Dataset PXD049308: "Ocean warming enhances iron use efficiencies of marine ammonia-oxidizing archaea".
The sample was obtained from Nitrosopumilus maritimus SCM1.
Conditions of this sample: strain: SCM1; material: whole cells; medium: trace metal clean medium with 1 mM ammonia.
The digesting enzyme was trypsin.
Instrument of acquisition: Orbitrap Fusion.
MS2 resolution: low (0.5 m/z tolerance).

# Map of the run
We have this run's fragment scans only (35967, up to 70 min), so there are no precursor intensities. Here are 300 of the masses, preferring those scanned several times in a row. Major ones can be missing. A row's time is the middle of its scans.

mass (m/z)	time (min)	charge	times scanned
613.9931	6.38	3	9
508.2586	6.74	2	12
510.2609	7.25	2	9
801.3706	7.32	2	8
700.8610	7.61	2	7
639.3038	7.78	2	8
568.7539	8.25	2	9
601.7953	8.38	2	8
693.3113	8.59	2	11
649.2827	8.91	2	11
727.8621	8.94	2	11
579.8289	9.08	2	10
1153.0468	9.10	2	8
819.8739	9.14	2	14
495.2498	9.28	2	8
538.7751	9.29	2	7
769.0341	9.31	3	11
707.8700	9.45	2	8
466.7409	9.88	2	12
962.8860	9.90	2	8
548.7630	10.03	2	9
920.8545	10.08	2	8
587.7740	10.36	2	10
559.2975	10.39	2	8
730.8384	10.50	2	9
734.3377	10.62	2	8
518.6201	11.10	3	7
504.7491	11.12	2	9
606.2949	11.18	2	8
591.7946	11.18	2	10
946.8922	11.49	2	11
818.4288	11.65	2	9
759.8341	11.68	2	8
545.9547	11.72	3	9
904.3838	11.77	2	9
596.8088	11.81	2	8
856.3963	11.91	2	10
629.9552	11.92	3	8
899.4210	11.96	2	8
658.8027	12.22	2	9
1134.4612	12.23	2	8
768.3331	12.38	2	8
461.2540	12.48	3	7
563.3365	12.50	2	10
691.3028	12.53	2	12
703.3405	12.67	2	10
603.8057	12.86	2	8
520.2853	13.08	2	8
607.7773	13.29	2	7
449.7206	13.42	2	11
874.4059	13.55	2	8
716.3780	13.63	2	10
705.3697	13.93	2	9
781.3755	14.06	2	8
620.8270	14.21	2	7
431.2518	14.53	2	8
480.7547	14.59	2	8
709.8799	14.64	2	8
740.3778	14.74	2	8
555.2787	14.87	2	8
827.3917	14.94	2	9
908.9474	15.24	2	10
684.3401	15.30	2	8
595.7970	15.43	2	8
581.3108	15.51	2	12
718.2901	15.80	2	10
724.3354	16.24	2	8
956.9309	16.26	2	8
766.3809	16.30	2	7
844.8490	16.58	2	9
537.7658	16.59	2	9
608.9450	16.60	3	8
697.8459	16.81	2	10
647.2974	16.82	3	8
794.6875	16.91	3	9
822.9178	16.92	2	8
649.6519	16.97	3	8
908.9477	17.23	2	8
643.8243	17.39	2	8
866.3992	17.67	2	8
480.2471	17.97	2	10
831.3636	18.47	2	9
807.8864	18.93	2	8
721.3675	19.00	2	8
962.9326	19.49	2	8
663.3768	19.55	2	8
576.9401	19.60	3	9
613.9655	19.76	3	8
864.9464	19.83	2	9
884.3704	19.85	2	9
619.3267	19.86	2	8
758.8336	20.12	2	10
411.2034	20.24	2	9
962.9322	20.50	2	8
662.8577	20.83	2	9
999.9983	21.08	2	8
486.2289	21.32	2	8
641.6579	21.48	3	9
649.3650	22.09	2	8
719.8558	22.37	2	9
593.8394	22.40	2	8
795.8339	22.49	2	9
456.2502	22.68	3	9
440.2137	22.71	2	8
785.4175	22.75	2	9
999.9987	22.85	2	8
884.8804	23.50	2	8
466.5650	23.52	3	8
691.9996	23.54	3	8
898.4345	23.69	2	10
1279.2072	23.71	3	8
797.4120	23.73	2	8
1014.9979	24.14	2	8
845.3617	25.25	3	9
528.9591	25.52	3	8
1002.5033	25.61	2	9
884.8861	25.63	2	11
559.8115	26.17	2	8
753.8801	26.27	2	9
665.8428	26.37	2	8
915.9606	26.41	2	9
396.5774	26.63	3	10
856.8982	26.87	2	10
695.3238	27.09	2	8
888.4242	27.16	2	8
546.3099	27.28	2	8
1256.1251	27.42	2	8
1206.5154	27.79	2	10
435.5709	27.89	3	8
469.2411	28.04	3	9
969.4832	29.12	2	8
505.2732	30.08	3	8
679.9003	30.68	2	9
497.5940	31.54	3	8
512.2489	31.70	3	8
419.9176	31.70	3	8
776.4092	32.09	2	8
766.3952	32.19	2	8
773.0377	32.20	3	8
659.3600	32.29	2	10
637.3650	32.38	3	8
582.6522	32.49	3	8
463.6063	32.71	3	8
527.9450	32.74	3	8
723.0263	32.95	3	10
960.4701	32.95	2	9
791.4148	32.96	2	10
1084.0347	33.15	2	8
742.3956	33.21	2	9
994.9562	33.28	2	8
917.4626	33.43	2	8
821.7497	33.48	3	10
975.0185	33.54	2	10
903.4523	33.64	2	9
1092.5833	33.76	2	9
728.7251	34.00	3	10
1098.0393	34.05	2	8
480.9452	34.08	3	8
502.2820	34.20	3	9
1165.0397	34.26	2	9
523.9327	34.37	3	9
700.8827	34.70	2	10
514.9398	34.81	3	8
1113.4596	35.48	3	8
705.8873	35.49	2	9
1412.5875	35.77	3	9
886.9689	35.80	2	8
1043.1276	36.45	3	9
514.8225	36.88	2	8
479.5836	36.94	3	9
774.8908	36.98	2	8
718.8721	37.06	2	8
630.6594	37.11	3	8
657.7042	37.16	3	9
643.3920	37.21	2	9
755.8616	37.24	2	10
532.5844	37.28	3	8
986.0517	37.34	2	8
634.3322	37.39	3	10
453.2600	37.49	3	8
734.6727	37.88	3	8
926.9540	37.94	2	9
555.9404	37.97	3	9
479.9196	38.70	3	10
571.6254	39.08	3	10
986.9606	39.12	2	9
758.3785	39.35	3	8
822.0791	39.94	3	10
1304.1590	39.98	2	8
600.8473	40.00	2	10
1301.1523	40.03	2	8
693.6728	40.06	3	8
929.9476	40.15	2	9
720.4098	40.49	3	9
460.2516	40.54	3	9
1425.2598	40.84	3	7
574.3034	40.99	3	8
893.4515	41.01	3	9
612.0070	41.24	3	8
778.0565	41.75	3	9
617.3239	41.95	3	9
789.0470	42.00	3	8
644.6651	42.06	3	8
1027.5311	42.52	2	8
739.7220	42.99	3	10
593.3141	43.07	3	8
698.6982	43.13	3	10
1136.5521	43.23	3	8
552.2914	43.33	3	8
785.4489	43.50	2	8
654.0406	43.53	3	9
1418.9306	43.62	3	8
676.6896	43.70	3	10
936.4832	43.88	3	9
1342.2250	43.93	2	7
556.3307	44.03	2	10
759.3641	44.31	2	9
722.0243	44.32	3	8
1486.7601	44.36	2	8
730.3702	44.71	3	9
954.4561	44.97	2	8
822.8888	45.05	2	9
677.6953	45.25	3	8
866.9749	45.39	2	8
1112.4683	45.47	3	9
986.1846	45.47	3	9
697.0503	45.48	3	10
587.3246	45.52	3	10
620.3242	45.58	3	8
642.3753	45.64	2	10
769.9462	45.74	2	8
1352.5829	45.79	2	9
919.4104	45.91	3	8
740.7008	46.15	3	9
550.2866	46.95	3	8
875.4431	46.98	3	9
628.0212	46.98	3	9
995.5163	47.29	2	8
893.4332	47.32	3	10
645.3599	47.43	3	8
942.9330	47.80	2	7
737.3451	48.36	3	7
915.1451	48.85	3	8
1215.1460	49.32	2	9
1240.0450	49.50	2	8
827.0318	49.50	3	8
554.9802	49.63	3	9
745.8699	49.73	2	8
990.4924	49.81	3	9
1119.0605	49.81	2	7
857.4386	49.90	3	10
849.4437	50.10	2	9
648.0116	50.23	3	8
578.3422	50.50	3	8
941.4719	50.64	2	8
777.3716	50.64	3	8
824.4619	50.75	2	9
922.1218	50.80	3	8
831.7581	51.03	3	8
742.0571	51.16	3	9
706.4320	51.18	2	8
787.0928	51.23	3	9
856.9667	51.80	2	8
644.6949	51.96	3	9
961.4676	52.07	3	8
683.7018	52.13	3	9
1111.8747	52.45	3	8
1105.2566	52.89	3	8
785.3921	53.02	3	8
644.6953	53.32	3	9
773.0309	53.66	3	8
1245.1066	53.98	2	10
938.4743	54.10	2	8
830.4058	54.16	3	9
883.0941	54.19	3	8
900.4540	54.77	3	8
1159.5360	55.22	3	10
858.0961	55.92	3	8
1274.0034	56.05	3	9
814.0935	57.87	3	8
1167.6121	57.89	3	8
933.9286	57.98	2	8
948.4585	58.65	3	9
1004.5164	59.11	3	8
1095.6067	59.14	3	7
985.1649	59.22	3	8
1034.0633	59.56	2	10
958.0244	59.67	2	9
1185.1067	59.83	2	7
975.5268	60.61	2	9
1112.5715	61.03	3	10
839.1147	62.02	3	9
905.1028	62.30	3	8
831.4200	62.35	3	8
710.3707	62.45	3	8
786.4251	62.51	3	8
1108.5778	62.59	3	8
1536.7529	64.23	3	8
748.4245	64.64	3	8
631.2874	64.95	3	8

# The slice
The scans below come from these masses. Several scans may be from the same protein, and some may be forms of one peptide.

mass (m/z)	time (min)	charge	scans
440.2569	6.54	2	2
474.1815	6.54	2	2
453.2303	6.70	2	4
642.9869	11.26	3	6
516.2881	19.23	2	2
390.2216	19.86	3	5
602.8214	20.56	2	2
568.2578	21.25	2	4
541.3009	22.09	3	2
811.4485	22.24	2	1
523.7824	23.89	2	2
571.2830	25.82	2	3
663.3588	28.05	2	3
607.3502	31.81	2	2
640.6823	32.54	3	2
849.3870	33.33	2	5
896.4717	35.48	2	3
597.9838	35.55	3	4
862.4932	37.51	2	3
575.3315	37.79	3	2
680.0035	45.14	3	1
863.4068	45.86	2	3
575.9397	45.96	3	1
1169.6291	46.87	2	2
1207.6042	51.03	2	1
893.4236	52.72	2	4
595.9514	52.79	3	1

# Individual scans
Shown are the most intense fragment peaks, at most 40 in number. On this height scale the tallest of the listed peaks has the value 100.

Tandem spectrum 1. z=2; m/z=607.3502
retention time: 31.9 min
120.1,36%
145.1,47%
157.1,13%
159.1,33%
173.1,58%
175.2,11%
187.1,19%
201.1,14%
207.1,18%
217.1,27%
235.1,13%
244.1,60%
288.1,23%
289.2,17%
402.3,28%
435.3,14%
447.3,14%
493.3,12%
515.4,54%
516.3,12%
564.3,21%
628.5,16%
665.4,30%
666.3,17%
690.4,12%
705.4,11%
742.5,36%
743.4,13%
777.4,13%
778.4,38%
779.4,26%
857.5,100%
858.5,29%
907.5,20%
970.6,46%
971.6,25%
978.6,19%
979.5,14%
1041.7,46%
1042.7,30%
ID: TAALDNILLNR
Match confidence: firm
Identified fragments: 857.5 y7; 244.1 b3; 173.1 b2; 515.4 y4; 145.1 a2; 1041.7 y9; 970.6 y8; 742.5 y6; 1042.7 y9 M+1; 858.5 y7 M+1; 402.3 y3; 971.6 y8 M+1; 907.5 b9-H2O; 289.2 y2; 628.5 y5; 157.1 y1-H2O; 743.4 y6 M+1; 516.3 y4 M+1; 175.2 y1

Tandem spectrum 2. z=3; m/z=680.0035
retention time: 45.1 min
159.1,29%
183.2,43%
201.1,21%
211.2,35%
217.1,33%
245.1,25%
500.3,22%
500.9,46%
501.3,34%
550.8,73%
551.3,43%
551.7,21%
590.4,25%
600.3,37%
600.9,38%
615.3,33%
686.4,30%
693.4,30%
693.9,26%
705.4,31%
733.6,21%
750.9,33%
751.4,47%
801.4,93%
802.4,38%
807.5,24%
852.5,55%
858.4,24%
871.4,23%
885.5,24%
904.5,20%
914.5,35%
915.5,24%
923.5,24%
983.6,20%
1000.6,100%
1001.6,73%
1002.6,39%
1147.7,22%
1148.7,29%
ID: TRDEIADLSNAFDLMAQK
Match confidence: firm
Identified fragments: 801.4 b7; 852.5 y7; 802.4 b7 M+1; 914.5 b8; 501.3 b9 2+; 615.3 b5; 705.4 y6; 686.4 b6; 590.4 y5; 915.5 b8 M+1; 923.5 y8; 983.6 b9-H2O

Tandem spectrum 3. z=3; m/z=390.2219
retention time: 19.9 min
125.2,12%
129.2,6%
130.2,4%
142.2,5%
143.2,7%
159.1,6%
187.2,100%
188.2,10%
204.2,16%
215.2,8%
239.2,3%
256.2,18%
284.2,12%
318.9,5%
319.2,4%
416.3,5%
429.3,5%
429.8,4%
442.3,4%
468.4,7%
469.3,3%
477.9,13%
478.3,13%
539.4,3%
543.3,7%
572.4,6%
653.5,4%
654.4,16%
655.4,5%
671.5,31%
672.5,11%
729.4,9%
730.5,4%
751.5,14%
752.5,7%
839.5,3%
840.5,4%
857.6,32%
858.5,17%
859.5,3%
ID: TLPWVRPDGK
Match confidence: firm
Identified fragments: 187.2 a2; 857.6 y7; 671.5 y6; 858.5 y7 M+1; 204.2 y2; 654.4 y6-NH3; 477.9 y8 2+; 284.2 a3; 672.5 y6 M+1; 215.2 b2; 129.2 y1-H2O; 159.1 Imm-W; 572.4 y5; 655.4 y6-NH3 M+1; 429.3 y7 2+; 416.3 y4; 319.2 y3; 653.5 y6-H2O; 840.5 y7-NH3; 839.5 y7-H2O

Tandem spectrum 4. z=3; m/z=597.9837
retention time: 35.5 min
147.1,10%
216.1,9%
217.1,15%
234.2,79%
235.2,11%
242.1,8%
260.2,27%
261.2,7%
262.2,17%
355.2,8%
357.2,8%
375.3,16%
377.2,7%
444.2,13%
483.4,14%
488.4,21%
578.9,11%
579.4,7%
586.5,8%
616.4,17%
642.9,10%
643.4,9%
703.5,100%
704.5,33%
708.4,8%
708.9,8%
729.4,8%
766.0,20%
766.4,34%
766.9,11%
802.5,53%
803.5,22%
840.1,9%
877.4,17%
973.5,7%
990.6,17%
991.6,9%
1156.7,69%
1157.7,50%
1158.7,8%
ID: NFDMKPSGIVSQLDLK
Match confidence: firm
Identified fragments: 703.5 y6; 234.2 a2; 1156.7 y11; 802.5 y7; 1157.7 y11 M+1; 704.5 y6 M+1; 260.2 y2; 803.5 y7 M+1; 488.4 y4; 766.0 y14 2+; 262.2 b2; 990.6 b9; 616.4 y5; 877.4 b8; 375.3 y3; 578.9 y11 2+; 147.1 y1; 642.9 y12 2+; 991.6 b9 M+1; 242.1 y2-H2O; 357.2 y3-H2O; 708.4 y13 2+; 973.5 b9-NH3; 377.2 b3

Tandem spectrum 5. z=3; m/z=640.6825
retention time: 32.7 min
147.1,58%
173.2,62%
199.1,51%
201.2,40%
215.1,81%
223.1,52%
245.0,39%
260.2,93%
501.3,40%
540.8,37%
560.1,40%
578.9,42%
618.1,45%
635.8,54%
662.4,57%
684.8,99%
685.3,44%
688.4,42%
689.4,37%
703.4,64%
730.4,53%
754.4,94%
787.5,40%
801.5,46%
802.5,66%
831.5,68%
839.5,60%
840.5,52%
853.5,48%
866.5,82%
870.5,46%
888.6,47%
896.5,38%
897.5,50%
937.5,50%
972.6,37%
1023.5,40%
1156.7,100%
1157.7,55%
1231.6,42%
Compared with scan 4, this peptide measures about 128.10 Da heavier. The peaks in common include that scan's y1, y2, y6, y7, y11 and y11 2+.
ID: KNFDMKPSGIVSQLDLK
Match confidence: firm
Identified fragments: 1156.7 y11; 260.2 y2; 215.1 a2; 802.5 y7; 703.4 y6; 839.5 y15 2+; 147.1 y1; 1157.7 y11 M+1; 578.9 y11 2+; 560.1 b10 2+ or y15 3+; 896.5 y16 2+; 972.6 y9

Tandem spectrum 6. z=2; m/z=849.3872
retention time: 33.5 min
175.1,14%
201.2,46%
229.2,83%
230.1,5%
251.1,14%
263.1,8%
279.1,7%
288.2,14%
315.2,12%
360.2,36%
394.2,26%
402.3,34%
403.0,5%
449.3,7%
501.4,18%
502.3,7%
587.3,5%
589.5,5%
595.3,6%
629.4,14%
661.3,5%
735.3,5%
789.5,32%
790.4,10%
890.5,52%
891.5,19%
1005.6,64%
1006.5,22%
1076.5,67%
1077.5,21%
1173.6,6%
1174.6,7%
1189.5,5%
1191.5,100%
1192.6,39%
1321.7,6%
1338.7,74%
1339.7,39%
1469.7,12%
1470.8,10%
ID: DLMFDADTC(+57.02)QVNLR
Match confidence: firm
Identified fragments: 1191.5 y10; 229.2 b2; 1338.7 y11; 1076.5 y9; 1005.6 y8; 890.5 y7; 201.2 a2; 1192.6 y10 M+1; 1339.7 y11 M+1; 360.2 b3; 402.3 y3; 789.5 y6; 1006.5 y8 M+1; 1077.5 y9 M+1; 891.5 y7 M+1; 501.4 y4; 175.1 y1; 629.4 y5; 288.2 y2; 1469.7 y12; 1470.8 y12 M+1; 502.3 y4 M+1; 1174.6 y10-NH3; 1173.6 y10-H2O; 1321.7 y11-NH3; 587.3 y10-H2O 2+; 735.3 y12 2+

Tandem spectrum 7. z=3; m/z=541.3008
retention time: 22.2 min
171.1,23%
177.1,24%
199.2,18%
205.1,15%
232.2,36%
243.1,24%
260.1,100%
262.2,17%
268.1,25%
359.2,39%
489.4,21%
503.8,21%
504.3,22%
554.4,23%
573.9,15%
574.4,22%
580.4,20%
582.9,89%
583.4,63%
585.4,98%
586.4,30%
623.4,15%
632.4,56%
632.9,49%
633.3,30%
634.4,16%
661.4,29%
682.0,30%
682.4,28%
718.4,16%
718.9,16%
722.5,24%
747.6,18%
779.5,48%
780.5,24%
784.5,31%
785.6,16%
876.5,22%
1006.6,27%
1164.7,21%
ID: VC(+57.02)VVGTGGLGHPIISR
Match confidence: firm
Identified fragments: 260.1 b2; 585.4 y5; 582.9 y12 2+; 632.4 y13 2+; 779.5 y7; 359.2 b3; 232.2 a2; 682.0 y14 2+; 586.4 y5 M+1; 1006.6 y10; 780.5 y7 M+1; 722.5 y6; 554.4 y11 2+; 504.3 y10 2+; 1164.7 y12; 262.2 y2; 623.4 y13-H2O 2+; 573.9 y12-H2O 2+

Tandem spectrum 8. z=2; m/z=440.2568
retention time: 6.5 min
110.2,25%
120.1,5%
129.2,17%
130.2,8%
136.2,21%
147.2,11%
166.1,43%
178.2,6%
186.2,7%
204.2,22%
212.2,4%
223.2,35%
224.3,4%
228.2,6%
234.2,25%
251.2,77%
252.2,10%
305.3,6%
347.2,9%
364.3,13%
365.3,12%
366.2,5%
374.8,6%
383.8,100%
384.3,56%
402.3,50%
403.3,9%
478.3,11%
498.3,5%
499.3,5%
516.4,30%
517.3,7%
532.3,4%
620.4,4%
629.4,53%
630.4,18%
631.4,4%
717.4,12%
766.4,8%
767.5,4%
ID: IHINPTGK
Match confidence: firm
Identified fragments: 383.8 y7 2+; 251.2 b2; 629.4 y6; 402.3 y4; 223.2 a2; 516.4 y5; 110.2 Imm-H; 234.2 b2-NH3; 204.2 y2; 630.4 y6 M+1; 129.2 y1-H2O; 364.3 b3; 147.2 y1; 478.3 b4; 347.2 b3-NH3; 403.3 y4 M+1; 766.4 y7; 517.3 y5 M+1; 186.2 y2-H2O; 305.3 y3; 374.8 y7-H2O 2+; 499.3 y5-NH3; 498.3 y5-H2O; 767.5 y7 M+1

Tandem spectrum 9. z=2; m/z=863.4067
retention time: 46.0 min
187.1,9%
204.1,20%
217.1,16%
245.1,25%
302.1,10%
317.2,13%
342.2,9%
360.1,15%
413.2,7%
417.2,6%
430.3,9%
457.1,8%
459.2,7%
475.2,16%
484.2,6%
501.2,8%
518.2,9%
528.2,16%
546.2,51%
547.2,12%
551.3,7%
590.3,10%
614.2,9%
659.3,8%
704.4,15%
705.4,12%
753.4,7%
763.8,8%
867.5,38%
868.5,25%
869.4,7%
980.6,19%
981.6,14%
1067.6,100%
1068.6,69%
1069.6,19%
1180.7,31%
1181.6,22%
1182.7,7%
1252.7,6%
ID: DEDDAISLYNC(+57.02)LLGK
Match confidence: firm
Identified fragments: 1067.6 y9; 1068.6 y9 M+1; 546.2 b5; 867.5 y7; 1180.7 y10; 868.5 y7 M+1; 245.1 b2; 1181.6 y10 M+1; 204.1 y2; 980.6 y8; 475.2 b4; 217.1 a2; 528.2 b5-H2O; 704.4 y6; 360.1 b3; 981.6 y8 M+1; 317.2 y3; 547.2 b5 M+1; 590.3 y5; 187.1 y2-NH3; 430.3 y4; 342.2 b3-H2O; 518.2 a5; 457.1 b4-H2O; 659.3 b6; 413.2 y4-NH3

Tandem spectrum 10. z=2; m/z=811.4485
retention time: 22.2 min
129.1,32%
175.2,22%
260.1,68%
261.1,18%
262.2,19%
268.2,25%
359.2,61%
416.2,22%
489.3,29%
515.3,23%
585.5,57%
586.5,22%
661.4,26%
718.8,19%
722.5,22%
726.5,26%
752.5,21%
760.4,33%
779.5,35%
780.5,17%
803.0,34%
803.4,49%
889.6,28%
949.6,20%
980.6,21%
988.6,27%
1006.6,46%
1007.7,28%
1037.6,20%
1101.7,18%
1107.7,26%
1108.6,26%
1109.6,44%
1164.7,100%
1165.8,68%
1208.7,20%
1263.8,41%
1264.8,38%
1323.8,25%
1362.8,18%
Same neutral mass as scan 7, at another charge and at about the same time. Recurring here: scan 7's b2, b3, y2, y5, y6, y7, y10 and y12.
ID: VC(+57.02)VVGTGGLGHPIISR
Match confidence: firm
Identified fragments: 1164.7 y12; 260.1 b2; 1165.8 y12 M+1; 359.2 b3; 585.5 y5; 803.4 prec-NH3 2+; 1006.6 y10; 1263.8 y13; 1264.8 y13 M+1; 779.5 y7; 1007.7 y10 M+1; 988.6 y10-H2O; 1107.7 y11; 515.3 b5; 175.2 y1; 586.5 y5 M+1; 722.5 y6; 1037.6 b11; 949.6 y9; 262.2 y2; 1362.8 y14; 780.5 y7 M+1

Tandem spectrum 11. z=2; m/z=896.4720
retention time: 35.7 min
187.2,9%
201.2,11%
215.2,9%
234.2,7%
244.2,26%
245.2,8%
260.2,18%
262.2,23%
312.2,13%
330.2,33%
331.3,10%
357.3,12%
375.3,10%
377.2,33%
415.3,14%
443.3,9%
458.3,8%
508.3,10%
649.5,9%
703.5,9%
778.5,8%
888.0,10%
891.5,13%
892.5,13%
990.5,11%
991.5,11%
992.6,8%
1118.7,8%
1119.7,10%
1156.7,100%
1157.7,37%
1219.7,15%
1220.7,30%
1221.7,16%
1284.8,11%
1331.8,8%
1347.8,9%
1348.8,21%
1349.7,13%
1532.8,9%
Same neutral mass as scan 4, in a different charge state and at about the same time. Recurring here: scan 4's b2, b3, b9, y2, y3, y6 and y11.
ID: NFDMKPSGIVSQLDLK
Match confidence: firm
Identified fragments: 1156.7 y11; 1157.7 y11 M+1; 377.2 b3; 244.2 b2-H2O; 262.2 b2; 260.2 y2; 357.3 y3-H2O; 990.5 b9; 1284.8 y12; 375.3 y3; 508.3 b4; 1532.8 b14; 703.5 y6; 458.3 y8 2+; 234.2 a2

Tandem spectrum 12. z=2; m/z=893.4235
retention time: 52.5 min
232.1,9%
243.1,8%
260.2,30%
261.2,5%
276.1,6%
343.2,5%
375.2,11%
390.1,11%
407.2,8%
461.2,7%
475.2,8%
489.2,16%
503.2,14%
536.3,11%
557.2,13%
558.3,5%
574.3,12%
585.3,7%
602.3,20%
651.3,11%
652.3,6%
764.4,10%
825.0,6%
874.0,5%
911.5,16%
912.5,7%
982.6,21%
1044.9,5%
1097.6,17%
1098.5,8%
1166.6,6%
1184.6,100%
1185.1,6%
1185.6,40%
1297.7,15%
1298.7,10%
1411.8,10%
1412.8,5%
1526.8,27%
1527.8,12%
ID: VC(+57.02)DNISDAFLDEFLK
Match confidence: firm
Identified fragments: 1184.6 y10; 260.2 y2 or b2; 1526.8 y13; 982.6 y8; 602.3 b5; 1097.6 y9; 489.2 b4; 911.5 y7; 1297.7 y11; 574.3 a5; 1527.8 y13 M+1; 375.2 b3; 651.3 y5; 536.3 y4; 764.4 y6; 1298.7 y11 M+1; 1411.8 y12; 232.1 a2; 243.1 b2-NH3 or y2-NH3; 407.2 y3; 1098.5 y9 M+1; 912.5 y7 M+1; 461.2 a4; 585.3 b5-NH3; 652.3 y5 M+1; 1166.6 y10-H2O; 1412.8 y12 M+1

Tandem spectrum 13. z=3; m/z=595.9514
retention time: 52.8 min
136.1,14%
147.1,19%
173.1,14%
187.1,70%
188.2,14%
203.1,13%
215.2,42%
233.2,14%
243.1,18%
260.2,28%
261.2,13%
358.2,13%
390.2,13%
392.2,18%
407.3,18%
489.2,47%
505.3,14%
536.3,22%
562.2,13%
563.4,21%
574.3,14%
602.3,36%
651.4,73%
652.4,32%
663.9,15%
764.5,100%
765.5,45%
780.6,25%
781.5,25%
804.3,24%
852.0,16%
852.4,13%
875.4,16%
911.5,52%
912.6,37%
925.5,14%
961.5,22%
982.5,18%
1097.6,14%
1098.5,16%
Same neutral mass as scan 12, at another charge and at about the same time. Recurring here: scan 12's b5, y3, y4, y5, y6, y7, y8 and y9.
ID: VC(+57.02)DNISDAFLDEFLK
Match confidence: firm
Identified fragments: 764.5 y6; 651.4 y5; 911.5 y7; 489.2 b4; 765.5 y6 M+1; 912.6 y7 M+1; 602.3 b5; 652.4 y5 M+1; 260.2 y2 or b2; 804.3 b7; 536.3 y4; 147.1 y1; 243.1 y2-NH3 or b2-NH3; 982.5 y8; 407.3 y3; 875.4 b8; 1097.6 y9; 574.3 a5; 390.2 y3-NH3

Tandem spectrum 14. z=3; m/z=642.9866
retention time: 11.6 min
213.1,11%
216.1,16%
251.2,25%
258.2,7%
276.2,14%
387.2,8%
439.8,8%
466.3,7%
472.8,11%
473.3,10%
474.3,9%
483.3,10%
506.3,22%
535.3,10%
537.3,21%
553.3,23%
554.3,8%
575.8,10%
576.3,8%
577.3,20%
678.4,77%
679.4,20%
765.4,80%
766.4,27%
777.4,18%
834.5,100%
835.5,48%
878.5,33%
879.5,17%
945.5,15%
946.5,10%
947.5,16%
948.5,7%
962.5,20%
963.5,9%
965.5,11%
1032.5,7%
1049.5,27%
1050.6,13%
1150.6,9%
ID: LHSQSPDISQGVTATEEK
Match confidence: firm
Identified fragments: 834.5 y8; 765.4 b7; 678.4 y6; 835.5 y8 M+1; 878.5 b8; 766.4 b7 M+1; 1049.5 y10; 251.2 b2; 553.3 b5; 506.3 y4; 962.5 y9; 577.3 y5; 679.4 y6 M+1; 777.4 y7; 879.5 b8 M+1; 947.5 b9-H2O; 945.5 y9-NH3; 276.2 y2; 1050.6 y10 M+1; 965.5 b9; 472.8 y9-H2O 2+; 575.8 b11 2+; 946.5 y9-NH3 M+1; 483.3 b9 2+; 535.3 b5-H2O; 1150.6 b11; 963.5 y9 M+1; 439.8 b8 2+; 387.2 y3-H2O; 554.3 b5 M+1; 258.2 y2-H2O; 466.3 b4; 1032.5 y10-NH3

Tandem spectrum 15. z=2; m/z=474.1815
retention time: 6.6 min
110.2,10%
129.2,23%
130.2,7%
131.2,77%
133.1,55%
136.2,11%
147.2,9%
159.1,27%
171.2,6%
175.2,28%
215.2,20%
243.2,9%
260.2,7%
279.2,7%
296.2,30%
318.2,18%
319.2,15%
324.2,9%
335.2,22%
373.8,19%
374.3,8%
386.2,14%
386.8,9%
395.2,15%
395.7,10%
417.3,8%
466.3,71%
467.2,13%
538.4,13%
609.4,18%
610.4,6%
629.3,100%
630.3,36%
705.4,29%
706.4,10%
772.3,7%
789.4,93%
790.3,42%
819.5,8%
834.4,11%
ID: SAC(+57.02)YMC(+57.02)R
Match confidence: firm
Identified fragments: 629.3 y4; 789.4 y5; 131.2 a2; 466.3 y3; 790.3 y5 M+1; 630.3 y4 M+1; 175.2 y1; 159.1 b2; 335.2 y2; 318.2 y2-NH3; 319.2 b3; 395.2 y5 2+; 467.2 y3 M+1; 136.2 Imm-Y; 772.3 y5-NH3

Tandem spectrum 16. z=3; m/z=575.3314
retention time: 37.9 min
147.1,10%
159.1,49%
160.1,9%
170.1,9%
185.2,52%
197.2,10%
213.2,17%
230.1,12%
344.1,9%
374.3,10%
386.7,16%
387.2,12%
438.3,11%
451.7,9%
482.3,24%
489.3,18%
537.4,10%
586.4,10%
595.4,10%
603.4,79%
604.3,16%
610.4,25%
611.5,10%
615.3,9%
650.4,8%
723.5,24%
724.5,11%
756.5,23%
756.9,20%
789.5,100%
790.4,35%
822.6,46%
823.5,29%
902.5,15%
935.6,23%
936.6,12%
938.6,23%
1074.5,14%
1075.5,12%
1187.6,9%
ID: VIKPVLGDLWNDNIK
Match confidence: firm
Identified fragments: 789.5 y6; 603.4 y5; 185.2 a2; 159.1 Imm-W; 822.6 b8; 790.4 y6 M+1; 823.5 b8 M+1; 756.5 y13 2+; 935.6 b9; 489.3 y4; 213.2 b2; 604.3 y5 M+1; 902.5 y7; 1074.5 y9; 1075.5 y9 M+1; 936.6 b9 M+1; 438.3 b4; 374.3 y3; 147.1 y1; 537.4 b5; 451.7 y7 2+; 1187.6 y10; 650.4 b6

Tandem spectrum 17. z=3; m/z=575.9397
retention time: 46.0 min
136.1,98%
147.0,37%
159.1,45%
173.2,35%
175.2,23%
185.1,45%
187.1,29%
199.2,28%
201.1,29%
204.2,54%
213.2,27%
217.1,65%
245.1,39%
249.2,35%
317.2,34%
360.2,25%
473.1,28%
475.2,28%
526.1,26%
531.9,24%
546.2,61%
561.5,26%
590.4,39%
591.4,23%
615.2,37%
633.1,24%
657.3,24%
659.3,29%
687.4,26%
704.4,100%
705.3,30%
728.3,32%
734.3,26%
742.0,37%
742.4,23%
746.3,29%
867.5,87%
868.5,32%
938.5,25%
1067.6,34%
The same neutral mass as scan 9, at another charge and at about the same time. The peaks in common include that scan's b5, b6, y2, y3, y5, y6, y7 and y9.
ID: DEDDAISLYNC(+57.02)LLGK
Match confidence: firm
Identified fragments: 704.4 y6; 136.1 Imm-Y; 867.5 y7; 217.1 a2; 546.2 b5; 204.2 y2; 159.1 y3 2+; 245.1 b2; 590.4 y5; 147.0 y1; 1067.6 y9; 317.2 y3; 868.5 y7 M+1; 728.3 b7-H2O; 187.1 y2-NH3; 746.3 b7; 659.3 b6; 475.2 b4; 687.4 y6-NH3; 360.2 b3

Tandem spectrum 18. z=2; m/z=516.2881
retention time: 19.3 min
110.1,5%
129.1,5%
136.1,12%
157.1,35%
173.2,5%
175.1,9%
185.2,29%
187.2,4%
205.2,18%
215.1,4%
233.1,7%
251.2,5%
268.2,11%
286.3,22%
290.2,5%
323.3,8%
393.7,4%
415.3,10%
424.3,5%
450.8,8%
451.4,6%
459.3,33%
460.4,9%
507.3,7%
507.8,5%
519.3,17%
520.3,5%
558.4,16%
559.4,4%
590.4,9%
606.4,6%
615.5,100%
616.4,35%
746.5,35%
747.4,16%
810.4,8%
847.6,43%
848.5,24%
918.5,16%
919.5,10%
ID: LATMGVGNLR
Match confidence: firm
Identified fragments: 615.5 y6; 847.6 y8; 746.5 y7; 616.4 y6 M+1; 157.1 a2 or y1-H2O; 459.3 y4; 185.2 b2; 848.5 y8 M+1; 286.3 b3; 558.4 y5; 747.4 y7 M+1; 918.5 y9; 268.2 b3-H2O; 415.3 y8-H2O 2+; 919.5 y9 M+1; 460.4 y4 M+1; 175.1 y1; 450.8 y9-H2O 2+; 507.3 prec-H2O 2+; 424.3 y8 2+; 559.4 y5 M+1

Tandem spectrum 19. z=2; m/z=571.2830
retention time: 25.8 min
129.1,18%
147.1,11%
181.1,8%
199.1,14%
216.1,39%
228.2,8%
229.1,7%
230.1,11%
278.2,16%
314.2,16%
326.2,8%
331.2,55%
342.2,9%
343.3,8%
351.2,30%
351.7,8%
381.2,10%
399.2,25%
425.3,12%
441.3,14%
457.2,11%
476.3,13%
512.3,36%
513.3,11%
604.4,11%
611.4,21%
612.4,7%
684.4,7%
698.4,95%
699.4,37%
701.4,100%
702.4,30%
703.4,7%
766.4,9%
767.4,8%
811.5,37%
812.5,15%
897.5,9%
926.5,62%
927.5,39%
ID: TNDLSVSFMK
Match confidence: firm
Identified fragments: 698.4 y6; 926.5 y8; 331.2 b3; 216.1 b2; 927.5 y8 M+1; 699.4 y6 M+1; 811.5 y7; 512.3 y4; 611.4 y5; 129.1 y1-H2O; 314.2 b3-NH3; 278.2 y2; 812.5 y7 M+1; 199.1 b2-NH3; 425.3 y3; 147.1 y1

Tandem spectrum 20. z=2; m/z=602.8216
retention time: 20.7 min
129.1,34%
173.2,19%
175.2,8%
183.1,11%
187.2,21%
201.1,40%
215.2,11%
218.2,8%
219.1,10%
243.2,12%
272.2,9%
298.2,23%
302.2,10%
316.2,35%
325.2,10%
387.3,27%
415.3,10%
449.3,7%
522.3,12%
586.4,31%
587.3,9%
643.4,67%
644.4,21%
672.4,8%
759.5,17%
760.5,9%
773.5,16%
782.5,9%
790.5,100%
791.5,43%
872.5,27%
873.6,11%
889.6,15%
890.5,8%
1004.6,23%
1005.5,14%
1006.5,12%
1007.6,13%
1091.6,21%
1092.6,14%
ID: ISDVFGPTVNR
Match confidence: firm
Identified fragments: 790.5 y7; 643.4 y6; 791.5 y7 M+1; 201.1 b2; 316.2 b3; 586.4 y5; 872.5 y8-NH3; 387.3 a4; 1004.6 y9; 298.2 b3-H2O; 1091.6 y10; 644.4 y6 M+1; 173.2 a2; 773.5 y7-NH3; 889.6 y8; 1005.5 y9 M+1; 1092.6 y10 M+1; 183.1 b2-H2O; 873.6 y8-NH3 M+1; 415.3 b4; 272.2 y2-NH3; 587.3 y5 M+1; 175.2 y1; 890.5 y8 M+1

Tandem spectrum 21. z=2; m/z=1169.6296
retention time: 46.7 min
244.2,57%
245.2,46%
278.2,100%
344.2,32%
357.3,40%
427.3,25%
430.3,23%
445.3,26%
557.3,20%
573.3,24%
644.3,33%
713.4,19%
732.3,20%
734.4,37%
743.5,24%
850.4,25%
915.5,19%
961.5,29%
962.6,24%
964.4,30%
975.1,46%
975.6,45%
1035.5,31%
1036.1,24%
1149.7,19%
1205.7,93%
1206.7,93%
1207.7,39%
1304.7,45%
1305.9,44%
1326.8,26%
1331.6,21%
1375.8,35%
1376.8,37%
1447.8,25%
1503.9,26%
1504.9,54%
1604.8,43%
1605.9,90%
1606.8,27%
ID: YNIPFVTGAAVGTSGQAFTVLPK
Match confidence: good
Identified fragments: 278.2 b2; 1205.7 y12; 244.2 y2; 1304.7 y13; 1305.9 y13 M+1; 1604.8 y17; 357.3 y3; 1376.8 y14 M+1; 734.4 b6; 1375.8 y14; 1503.9 y16; 743.5 y16-H2O 2+; 557.3 y5

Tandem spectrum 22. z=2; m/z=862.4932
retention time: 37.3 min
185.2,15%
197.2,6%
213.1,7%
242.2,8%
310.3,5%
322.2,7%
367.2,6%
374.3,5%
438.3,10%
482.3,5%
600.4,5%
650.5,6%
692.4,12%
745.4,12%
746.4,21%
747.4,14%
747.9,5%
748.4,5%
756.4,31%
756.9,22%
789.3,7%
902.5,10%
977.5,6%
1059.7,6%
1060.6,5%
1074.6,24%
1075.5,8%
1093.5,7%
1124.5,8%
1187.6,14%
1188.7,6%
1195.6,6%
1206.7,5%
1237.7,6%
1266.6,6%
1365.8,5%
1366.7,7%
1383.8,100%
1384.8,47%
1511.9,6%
Same neutral mass as scan 16, in a different charge state. Recurring here: that scan's b4, b6, y3, y6, y7, y9, y10 and y13 2+.
ID: VIKPVLGDLWNDNIK
Match confidence: firm
Identified fragments: 1383.8 y12; 1384.8 y12 M+1; 756.4 y13 2+; 1074.6 y9; 185.2 a2; 1187.6 y10; 692.4 y12 2+; 902.5 y7; 438.3 b4; 1075.5 y9 M+1; 242.2 y2-H2O; 789.3 y6; 213.1 b2; 1366.7 y12-NH3; 1188.7 y10 M+1; 650.5 b6; 1511.9 y13; 374.3 y3; 1365.8 y12-H2O

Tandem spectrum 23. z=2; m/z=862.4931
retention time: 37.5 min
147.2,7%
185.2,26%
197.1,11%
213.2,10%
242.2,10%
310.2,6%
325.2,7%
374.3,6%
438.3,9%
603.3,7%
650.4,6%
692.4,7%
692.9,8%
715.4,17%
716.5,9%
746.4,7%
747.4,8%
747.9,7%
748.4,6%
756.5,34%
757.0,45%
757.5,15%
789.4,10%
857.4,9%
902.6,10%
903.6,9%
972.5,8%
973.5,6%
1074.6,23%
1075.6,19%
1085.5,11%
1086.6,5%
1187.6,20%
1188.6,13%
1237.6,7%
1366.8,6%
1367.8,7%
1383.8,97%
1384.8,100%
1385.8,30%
Same precursor as scan 22 and at about the same time. The peaks in common include that scan's y3, y6, y7, y9, y10, y12, y12 2+ and y13 2+.
ID: VIKPVLGDLWNDNIK
Match confidence: firm
Identified fragments: 1384.8 y12 M+1; 1383.8 y12; 756.5 y13 2+; 185.2 a2; 1074.6 y9; 1187.6 y10; 1075.6 y9 M+1; 1188.6 y10 M+1; 789.4 y6; 213.2 b2; 242.2 y2-H2O; 902.6 y7; 438.3 b4; 747.4 y13-H2O 2+; 603.3 y5; 692.4 y12 2+; 147.2 y1; 374.3 y3; 650.4 b6; 1366.8 y12-NH3

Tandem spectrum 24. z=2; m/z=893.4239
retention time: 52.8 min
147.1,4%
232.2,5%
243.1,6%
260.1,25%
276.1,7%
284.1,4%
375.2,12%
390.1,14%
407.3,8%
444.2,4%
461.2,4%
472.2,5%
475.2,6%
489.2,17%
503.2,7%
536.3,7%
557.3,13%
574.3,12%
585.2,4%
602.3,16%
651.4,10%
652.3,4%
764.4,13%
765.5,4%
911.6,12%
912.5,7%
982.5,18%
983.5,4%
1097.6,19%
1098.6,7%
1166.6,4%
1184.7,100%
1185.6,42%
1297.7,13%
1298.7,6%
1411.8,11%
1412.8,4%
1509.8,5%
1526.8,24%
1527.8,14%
Same precursor as scan 12 and at about the same time. The peaks in common include that scan's y6, y7, y8, y9, y10, y11, y12 and y13.
ID: VC(+57.02)DNISDAFLDEFLK
Match confidence: firm
Identified fragments: 1184.7 y10; 1185.6 y10 M+1; 260.1 b2; 1526.8 y13; 1097.6 y9; 982.5 y8; 489.2 b4; 602.3 b5; 1527.8 y13 M+1; 1297.7 y11; 764.4 y6; 911.6 y7; 574.3 a5; 375.2 b3; 1411.8 y12; 651.4 y5; 407.3 y3; 536.3 y4; 1098.6 y9 M+1; 912.5 y7 M+1; 1298.7 y11 M+1; 232.2 a2; 472.2 b4-NH3; 765.5 y6 M+1; 983.5 y8 M+1; 461.2 a4; 1412.8 y12 M+1; 147.1 y1; 1166.6 y10-H2O; 585.2 b5-NH3; 652.3 y5 M+1

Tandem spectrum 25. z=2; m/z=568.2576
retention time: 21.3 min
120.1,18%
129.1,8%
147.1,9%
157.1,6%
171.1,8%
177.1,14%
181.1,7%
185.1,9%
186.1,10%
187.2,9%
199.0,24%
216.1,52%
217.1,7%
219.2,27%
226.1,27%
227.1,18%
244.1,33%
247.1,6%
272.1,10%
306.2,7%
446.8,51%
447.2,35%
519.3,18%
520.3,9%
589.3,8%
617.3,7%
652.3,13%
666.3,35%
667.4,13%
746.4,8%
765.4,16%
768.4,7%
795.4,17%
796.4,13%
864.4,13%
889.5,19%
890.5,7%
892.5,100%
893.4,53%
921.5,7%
ID: NEPEFGWEK
Match confidence: firm
Identified fragments: 892.5 y7; 893.4 y7 M+1; 216.1 a2; 446.8 y7 2+; 666.3 y5; 244.1 b2; 226.1 b2-H2O; 519.3 y4; 120.1 Imm-F; 795.4 y6; 667.4 y5 M+1; 147.1 y1; 129.1 y1-H2O; 589.3 a5; 617.3 b5

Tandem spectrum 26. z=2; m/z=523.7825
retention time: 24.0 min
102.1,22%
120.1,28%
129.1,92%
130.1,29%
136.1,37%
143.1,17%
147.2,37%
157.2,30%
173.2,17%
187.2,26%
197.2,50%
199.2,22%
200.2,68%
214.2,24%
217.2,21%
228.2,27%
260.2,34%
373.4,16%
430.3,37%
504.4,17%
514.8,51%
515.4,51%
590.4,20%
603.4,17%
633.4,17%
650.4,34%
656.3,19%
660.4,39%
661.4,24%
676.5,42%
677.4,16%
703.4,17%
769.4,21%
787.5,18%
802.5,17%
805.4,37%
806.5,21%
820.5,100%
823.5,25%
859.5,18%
ID: QLEGDMLLK
Match confidence: firm
Identified fragments: 129.1 y1-H2O; 514.8 prec-H2O 2+; 676.5 y6; 147.2 y1; 805.4 y7; 260.2 y2; 214.2 a2; 769.4 b7-H2O; 806.5 y7 M+1; 656.3 b6-H2O; 787.5 b7; 504.4 y4; 373.4 y3; 677.4 y6 M+1

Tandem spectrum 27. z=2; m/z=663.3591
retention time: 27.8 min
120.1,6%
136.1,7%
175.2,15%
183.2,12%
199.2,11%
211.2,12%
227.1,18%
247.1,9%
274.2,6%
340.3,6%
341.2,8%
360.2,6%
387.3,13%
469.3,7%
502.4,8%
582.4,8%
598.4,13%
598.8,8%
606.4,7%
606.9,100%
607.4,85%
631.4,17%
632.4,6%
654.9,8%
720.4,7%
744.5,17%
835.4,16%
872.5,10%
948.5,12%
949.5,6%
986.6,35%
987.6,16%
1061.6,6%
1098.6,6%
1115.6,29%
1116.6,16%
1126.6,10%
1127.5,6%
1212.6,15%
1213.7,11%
ID: IPENQIEDLVR
Match confidence: firm
Identified fragments: 606.9 y10 2+; 986.6 y8; 1115.6 y9; 631.4 y5; 744.5 y6; 1116.6 y9 M+1; 987.6 y8 M+1; 1212.6 y10; 175.2 y1; 387.3 y3; 211.2 b2; 183.2 a2; 1213.7 y10 M+1; 872.5 y7; 582.4 b5; 502.4 y4; 274.2 y2; 1098.6 y9-NH3; 632.4 y5 M+1; 340.3 b3

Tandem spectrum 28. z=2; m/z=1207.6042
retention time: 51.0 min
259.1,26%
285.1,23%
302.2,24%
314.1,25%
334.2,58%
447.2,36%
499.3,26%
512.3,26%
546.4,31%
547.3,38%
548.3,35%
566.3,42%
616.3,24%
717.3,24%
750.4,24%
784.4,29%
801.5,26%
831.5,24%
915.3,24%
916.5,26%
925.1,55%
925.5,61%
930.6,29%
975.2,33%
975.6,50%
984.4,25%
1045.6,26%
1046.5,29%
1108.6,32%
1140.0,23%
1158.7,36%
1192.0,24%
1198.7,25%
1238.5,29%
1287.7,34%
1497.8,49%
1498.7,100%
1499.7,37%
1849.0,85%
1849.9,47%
ID: TYSITPTDTFELDVDAVTNIAK
Match confidence: good
Identified fragments: 1849.0 y17; 334.2 b3-H2O; 925.1 y17 2+; 975.6 y18 2+; 1849.9 y17 M+1; 566.3 b5; 1158.7 y11; 1287.7 y12; 546.4 y5; 930.6 y9; 1238.5 b11-H2O; 1045.6 y10; 1198.7 prec-H2O 2+; 831.5 y8

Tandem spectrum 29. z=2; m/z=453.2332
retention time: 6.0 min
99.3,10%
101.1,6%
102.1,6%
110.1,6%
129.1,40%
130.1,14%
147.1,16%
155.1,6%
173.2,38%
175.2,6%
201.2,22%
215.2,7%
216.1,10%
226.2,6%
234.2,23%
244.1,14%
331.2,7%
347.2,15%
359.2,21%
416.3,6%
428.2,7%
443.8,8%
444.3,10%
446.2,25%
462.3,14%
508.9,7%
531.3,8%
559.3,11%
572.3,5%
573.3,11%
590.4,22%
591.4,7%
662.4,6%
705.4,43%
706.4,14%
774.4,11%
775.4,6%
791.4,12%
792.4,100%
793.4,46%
ID: LSDQDISK
Match confidence: firm
Identified fragments: 792.4 y7; 793.4 y7 M+1; 705.4 y6; 129.1 y1-H2O; 173.2 a2; 234.2 y2; 201.2 b2; 590.4 y5; 147.1 y1; 347.2 y3; 706.4 y6 M+1; 462.3 y4; 559.3 b5; 573.3 y5-NH3; 774.4 y7-H2O; 216.1 y2-H2O; 531.3 a5; 591.4 y5 M+1; 416.3 a4; 572.3 y5-H2O

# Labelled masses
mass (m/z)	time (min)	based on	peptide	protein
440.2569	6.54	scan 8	IHINPTGK	Methionine adenosyltransferase (A9A124)
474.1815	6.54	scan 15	SAC(+57.02)YMC(+57.02)R	Methionine adenosyltransferase (A9A124)
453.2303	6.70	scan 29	LSDQDISK	histidine kinase (A9A3W2)
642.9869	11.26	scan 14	LHSQSPDISQGVTATEEK	Methionine adenosyltransferase (A9A124)
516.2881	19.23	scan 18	LATMGVGNLR	UBA/THIF-type NAD/FAD binding protein (A9A4Z0)
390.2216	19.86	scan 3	TLPWVRPDGK	Methionine adenosyltransferase (A9A124)
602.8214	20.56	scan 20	ISDVFGPTVNR	histidine kinase (A9A3W2)
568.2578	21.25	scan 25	NEPEFGWEK	Methionine adenosyltransferase (A9A124)
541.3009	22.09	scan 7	VC(+57.02)VVGTGGLGHPIISR	UBA/THIF-type NAD/FAD binding protein (A9A4Z0)
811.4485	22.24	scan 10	VC(+57.02)VVGTGGLGHPIISR	UBA/THIF-type NAD/FAD binding protein (A9A4Z0)
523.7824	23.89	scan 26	QLEGDMLLK	histidine kinase (A9A3W2)
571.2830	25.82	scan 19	TNDLSVSFMK	UBA/THIF-type NAD/FAD binding protein (A9A4Z0)
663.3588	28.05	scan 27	IPENQIEDLVR	Methionine adenosyltransferase (A9A124)
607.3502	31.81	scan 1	TAALDNILLNR	histidine kinase (A9A3W2)
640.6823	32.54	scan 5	KNFDMKPSGIVSQLDLK	Methionine adenosyltransferase (A9A124)
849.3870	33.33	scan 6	DLMFDADTC(+57.02)QVNLR	Methionine adenosyltransferase (A9A124)
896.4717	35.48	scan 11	NFDMKPSGIVSQLDLK	Methionine adenosyltransferase (A9A124)
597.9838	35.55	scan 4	NFDMKPSGIVSQLDLK	Methionine adenosyltransferase (A9A124)
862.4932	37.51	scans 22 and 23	VIKPVLGDLWNDNIK	Methionine adenosyltransferase (A9A124)
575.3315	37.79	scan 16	VIKPVLGDLWNDNIK	Methionine adenosyltransferase (A9A124)
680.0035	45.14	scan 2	TRDEIADLSNAFDLMAQK	histidine kinase (A9A3W2)
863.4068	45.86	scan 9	DEDDAISLYNC(+57.02)LLGK	UBA/THIF-type NAD/FAD binding protein (A9A4Z0)
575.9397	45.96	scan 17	DEDDAISLYNC(+57.02)LLGK	UBA/THIF-type NAD/FAD binding protein (A9A4Z0)
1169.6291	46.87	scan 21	YNIPFVTGAAVGTSGQAFTVLPK	UBA/THIF-type NAD/FAD binding protein (A9A4Z0)
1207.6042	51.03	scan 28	TYSITPTDTFELDVDAVTNIAK	UBA/THIF-type NAD/FAD binding protein (A9A4Z0)
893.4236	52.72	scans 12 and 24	VC(+57.02)DNISDAFLDEFLK	Methionine adenosyltransferase (A9A124)
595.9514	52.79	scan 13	VC(+57.02)DNISDAFLDEFLK	Methionine adenosyltransferase (A9A124)

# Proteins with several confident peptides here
- Scans 1, 2, 20, 26 and 29: 5 peptides of histidine kinase (Nmar_1766, A9A3W2). These scans cover residues 197-207, 351-368, 385-393, 418-425 and 518-528 of its 591 residues.
- Scans 3, 4, 5, 6, 8, 11, 12, 13, 14, 15, 16, 22, 23, 24, 25 and 27: 11 peptides of Methionine adenosyltransferase (Nmar_0085, A9A124). These scans cover residues 20-34, 86-117, 161-170, 211-233, 277-283, 324-351 and 367-375 of its 388 residues.
- Scans 7, 9, 10, 17, 18, 19, 21 and 28: 6 peptides of UBA/THIF-type NAD/FAD binding protein (Nmar_1548, A9A4Z0). These scans cover residues 126-151, 237-259, 366-387, 405-414 and 425-439 of its 443 residues.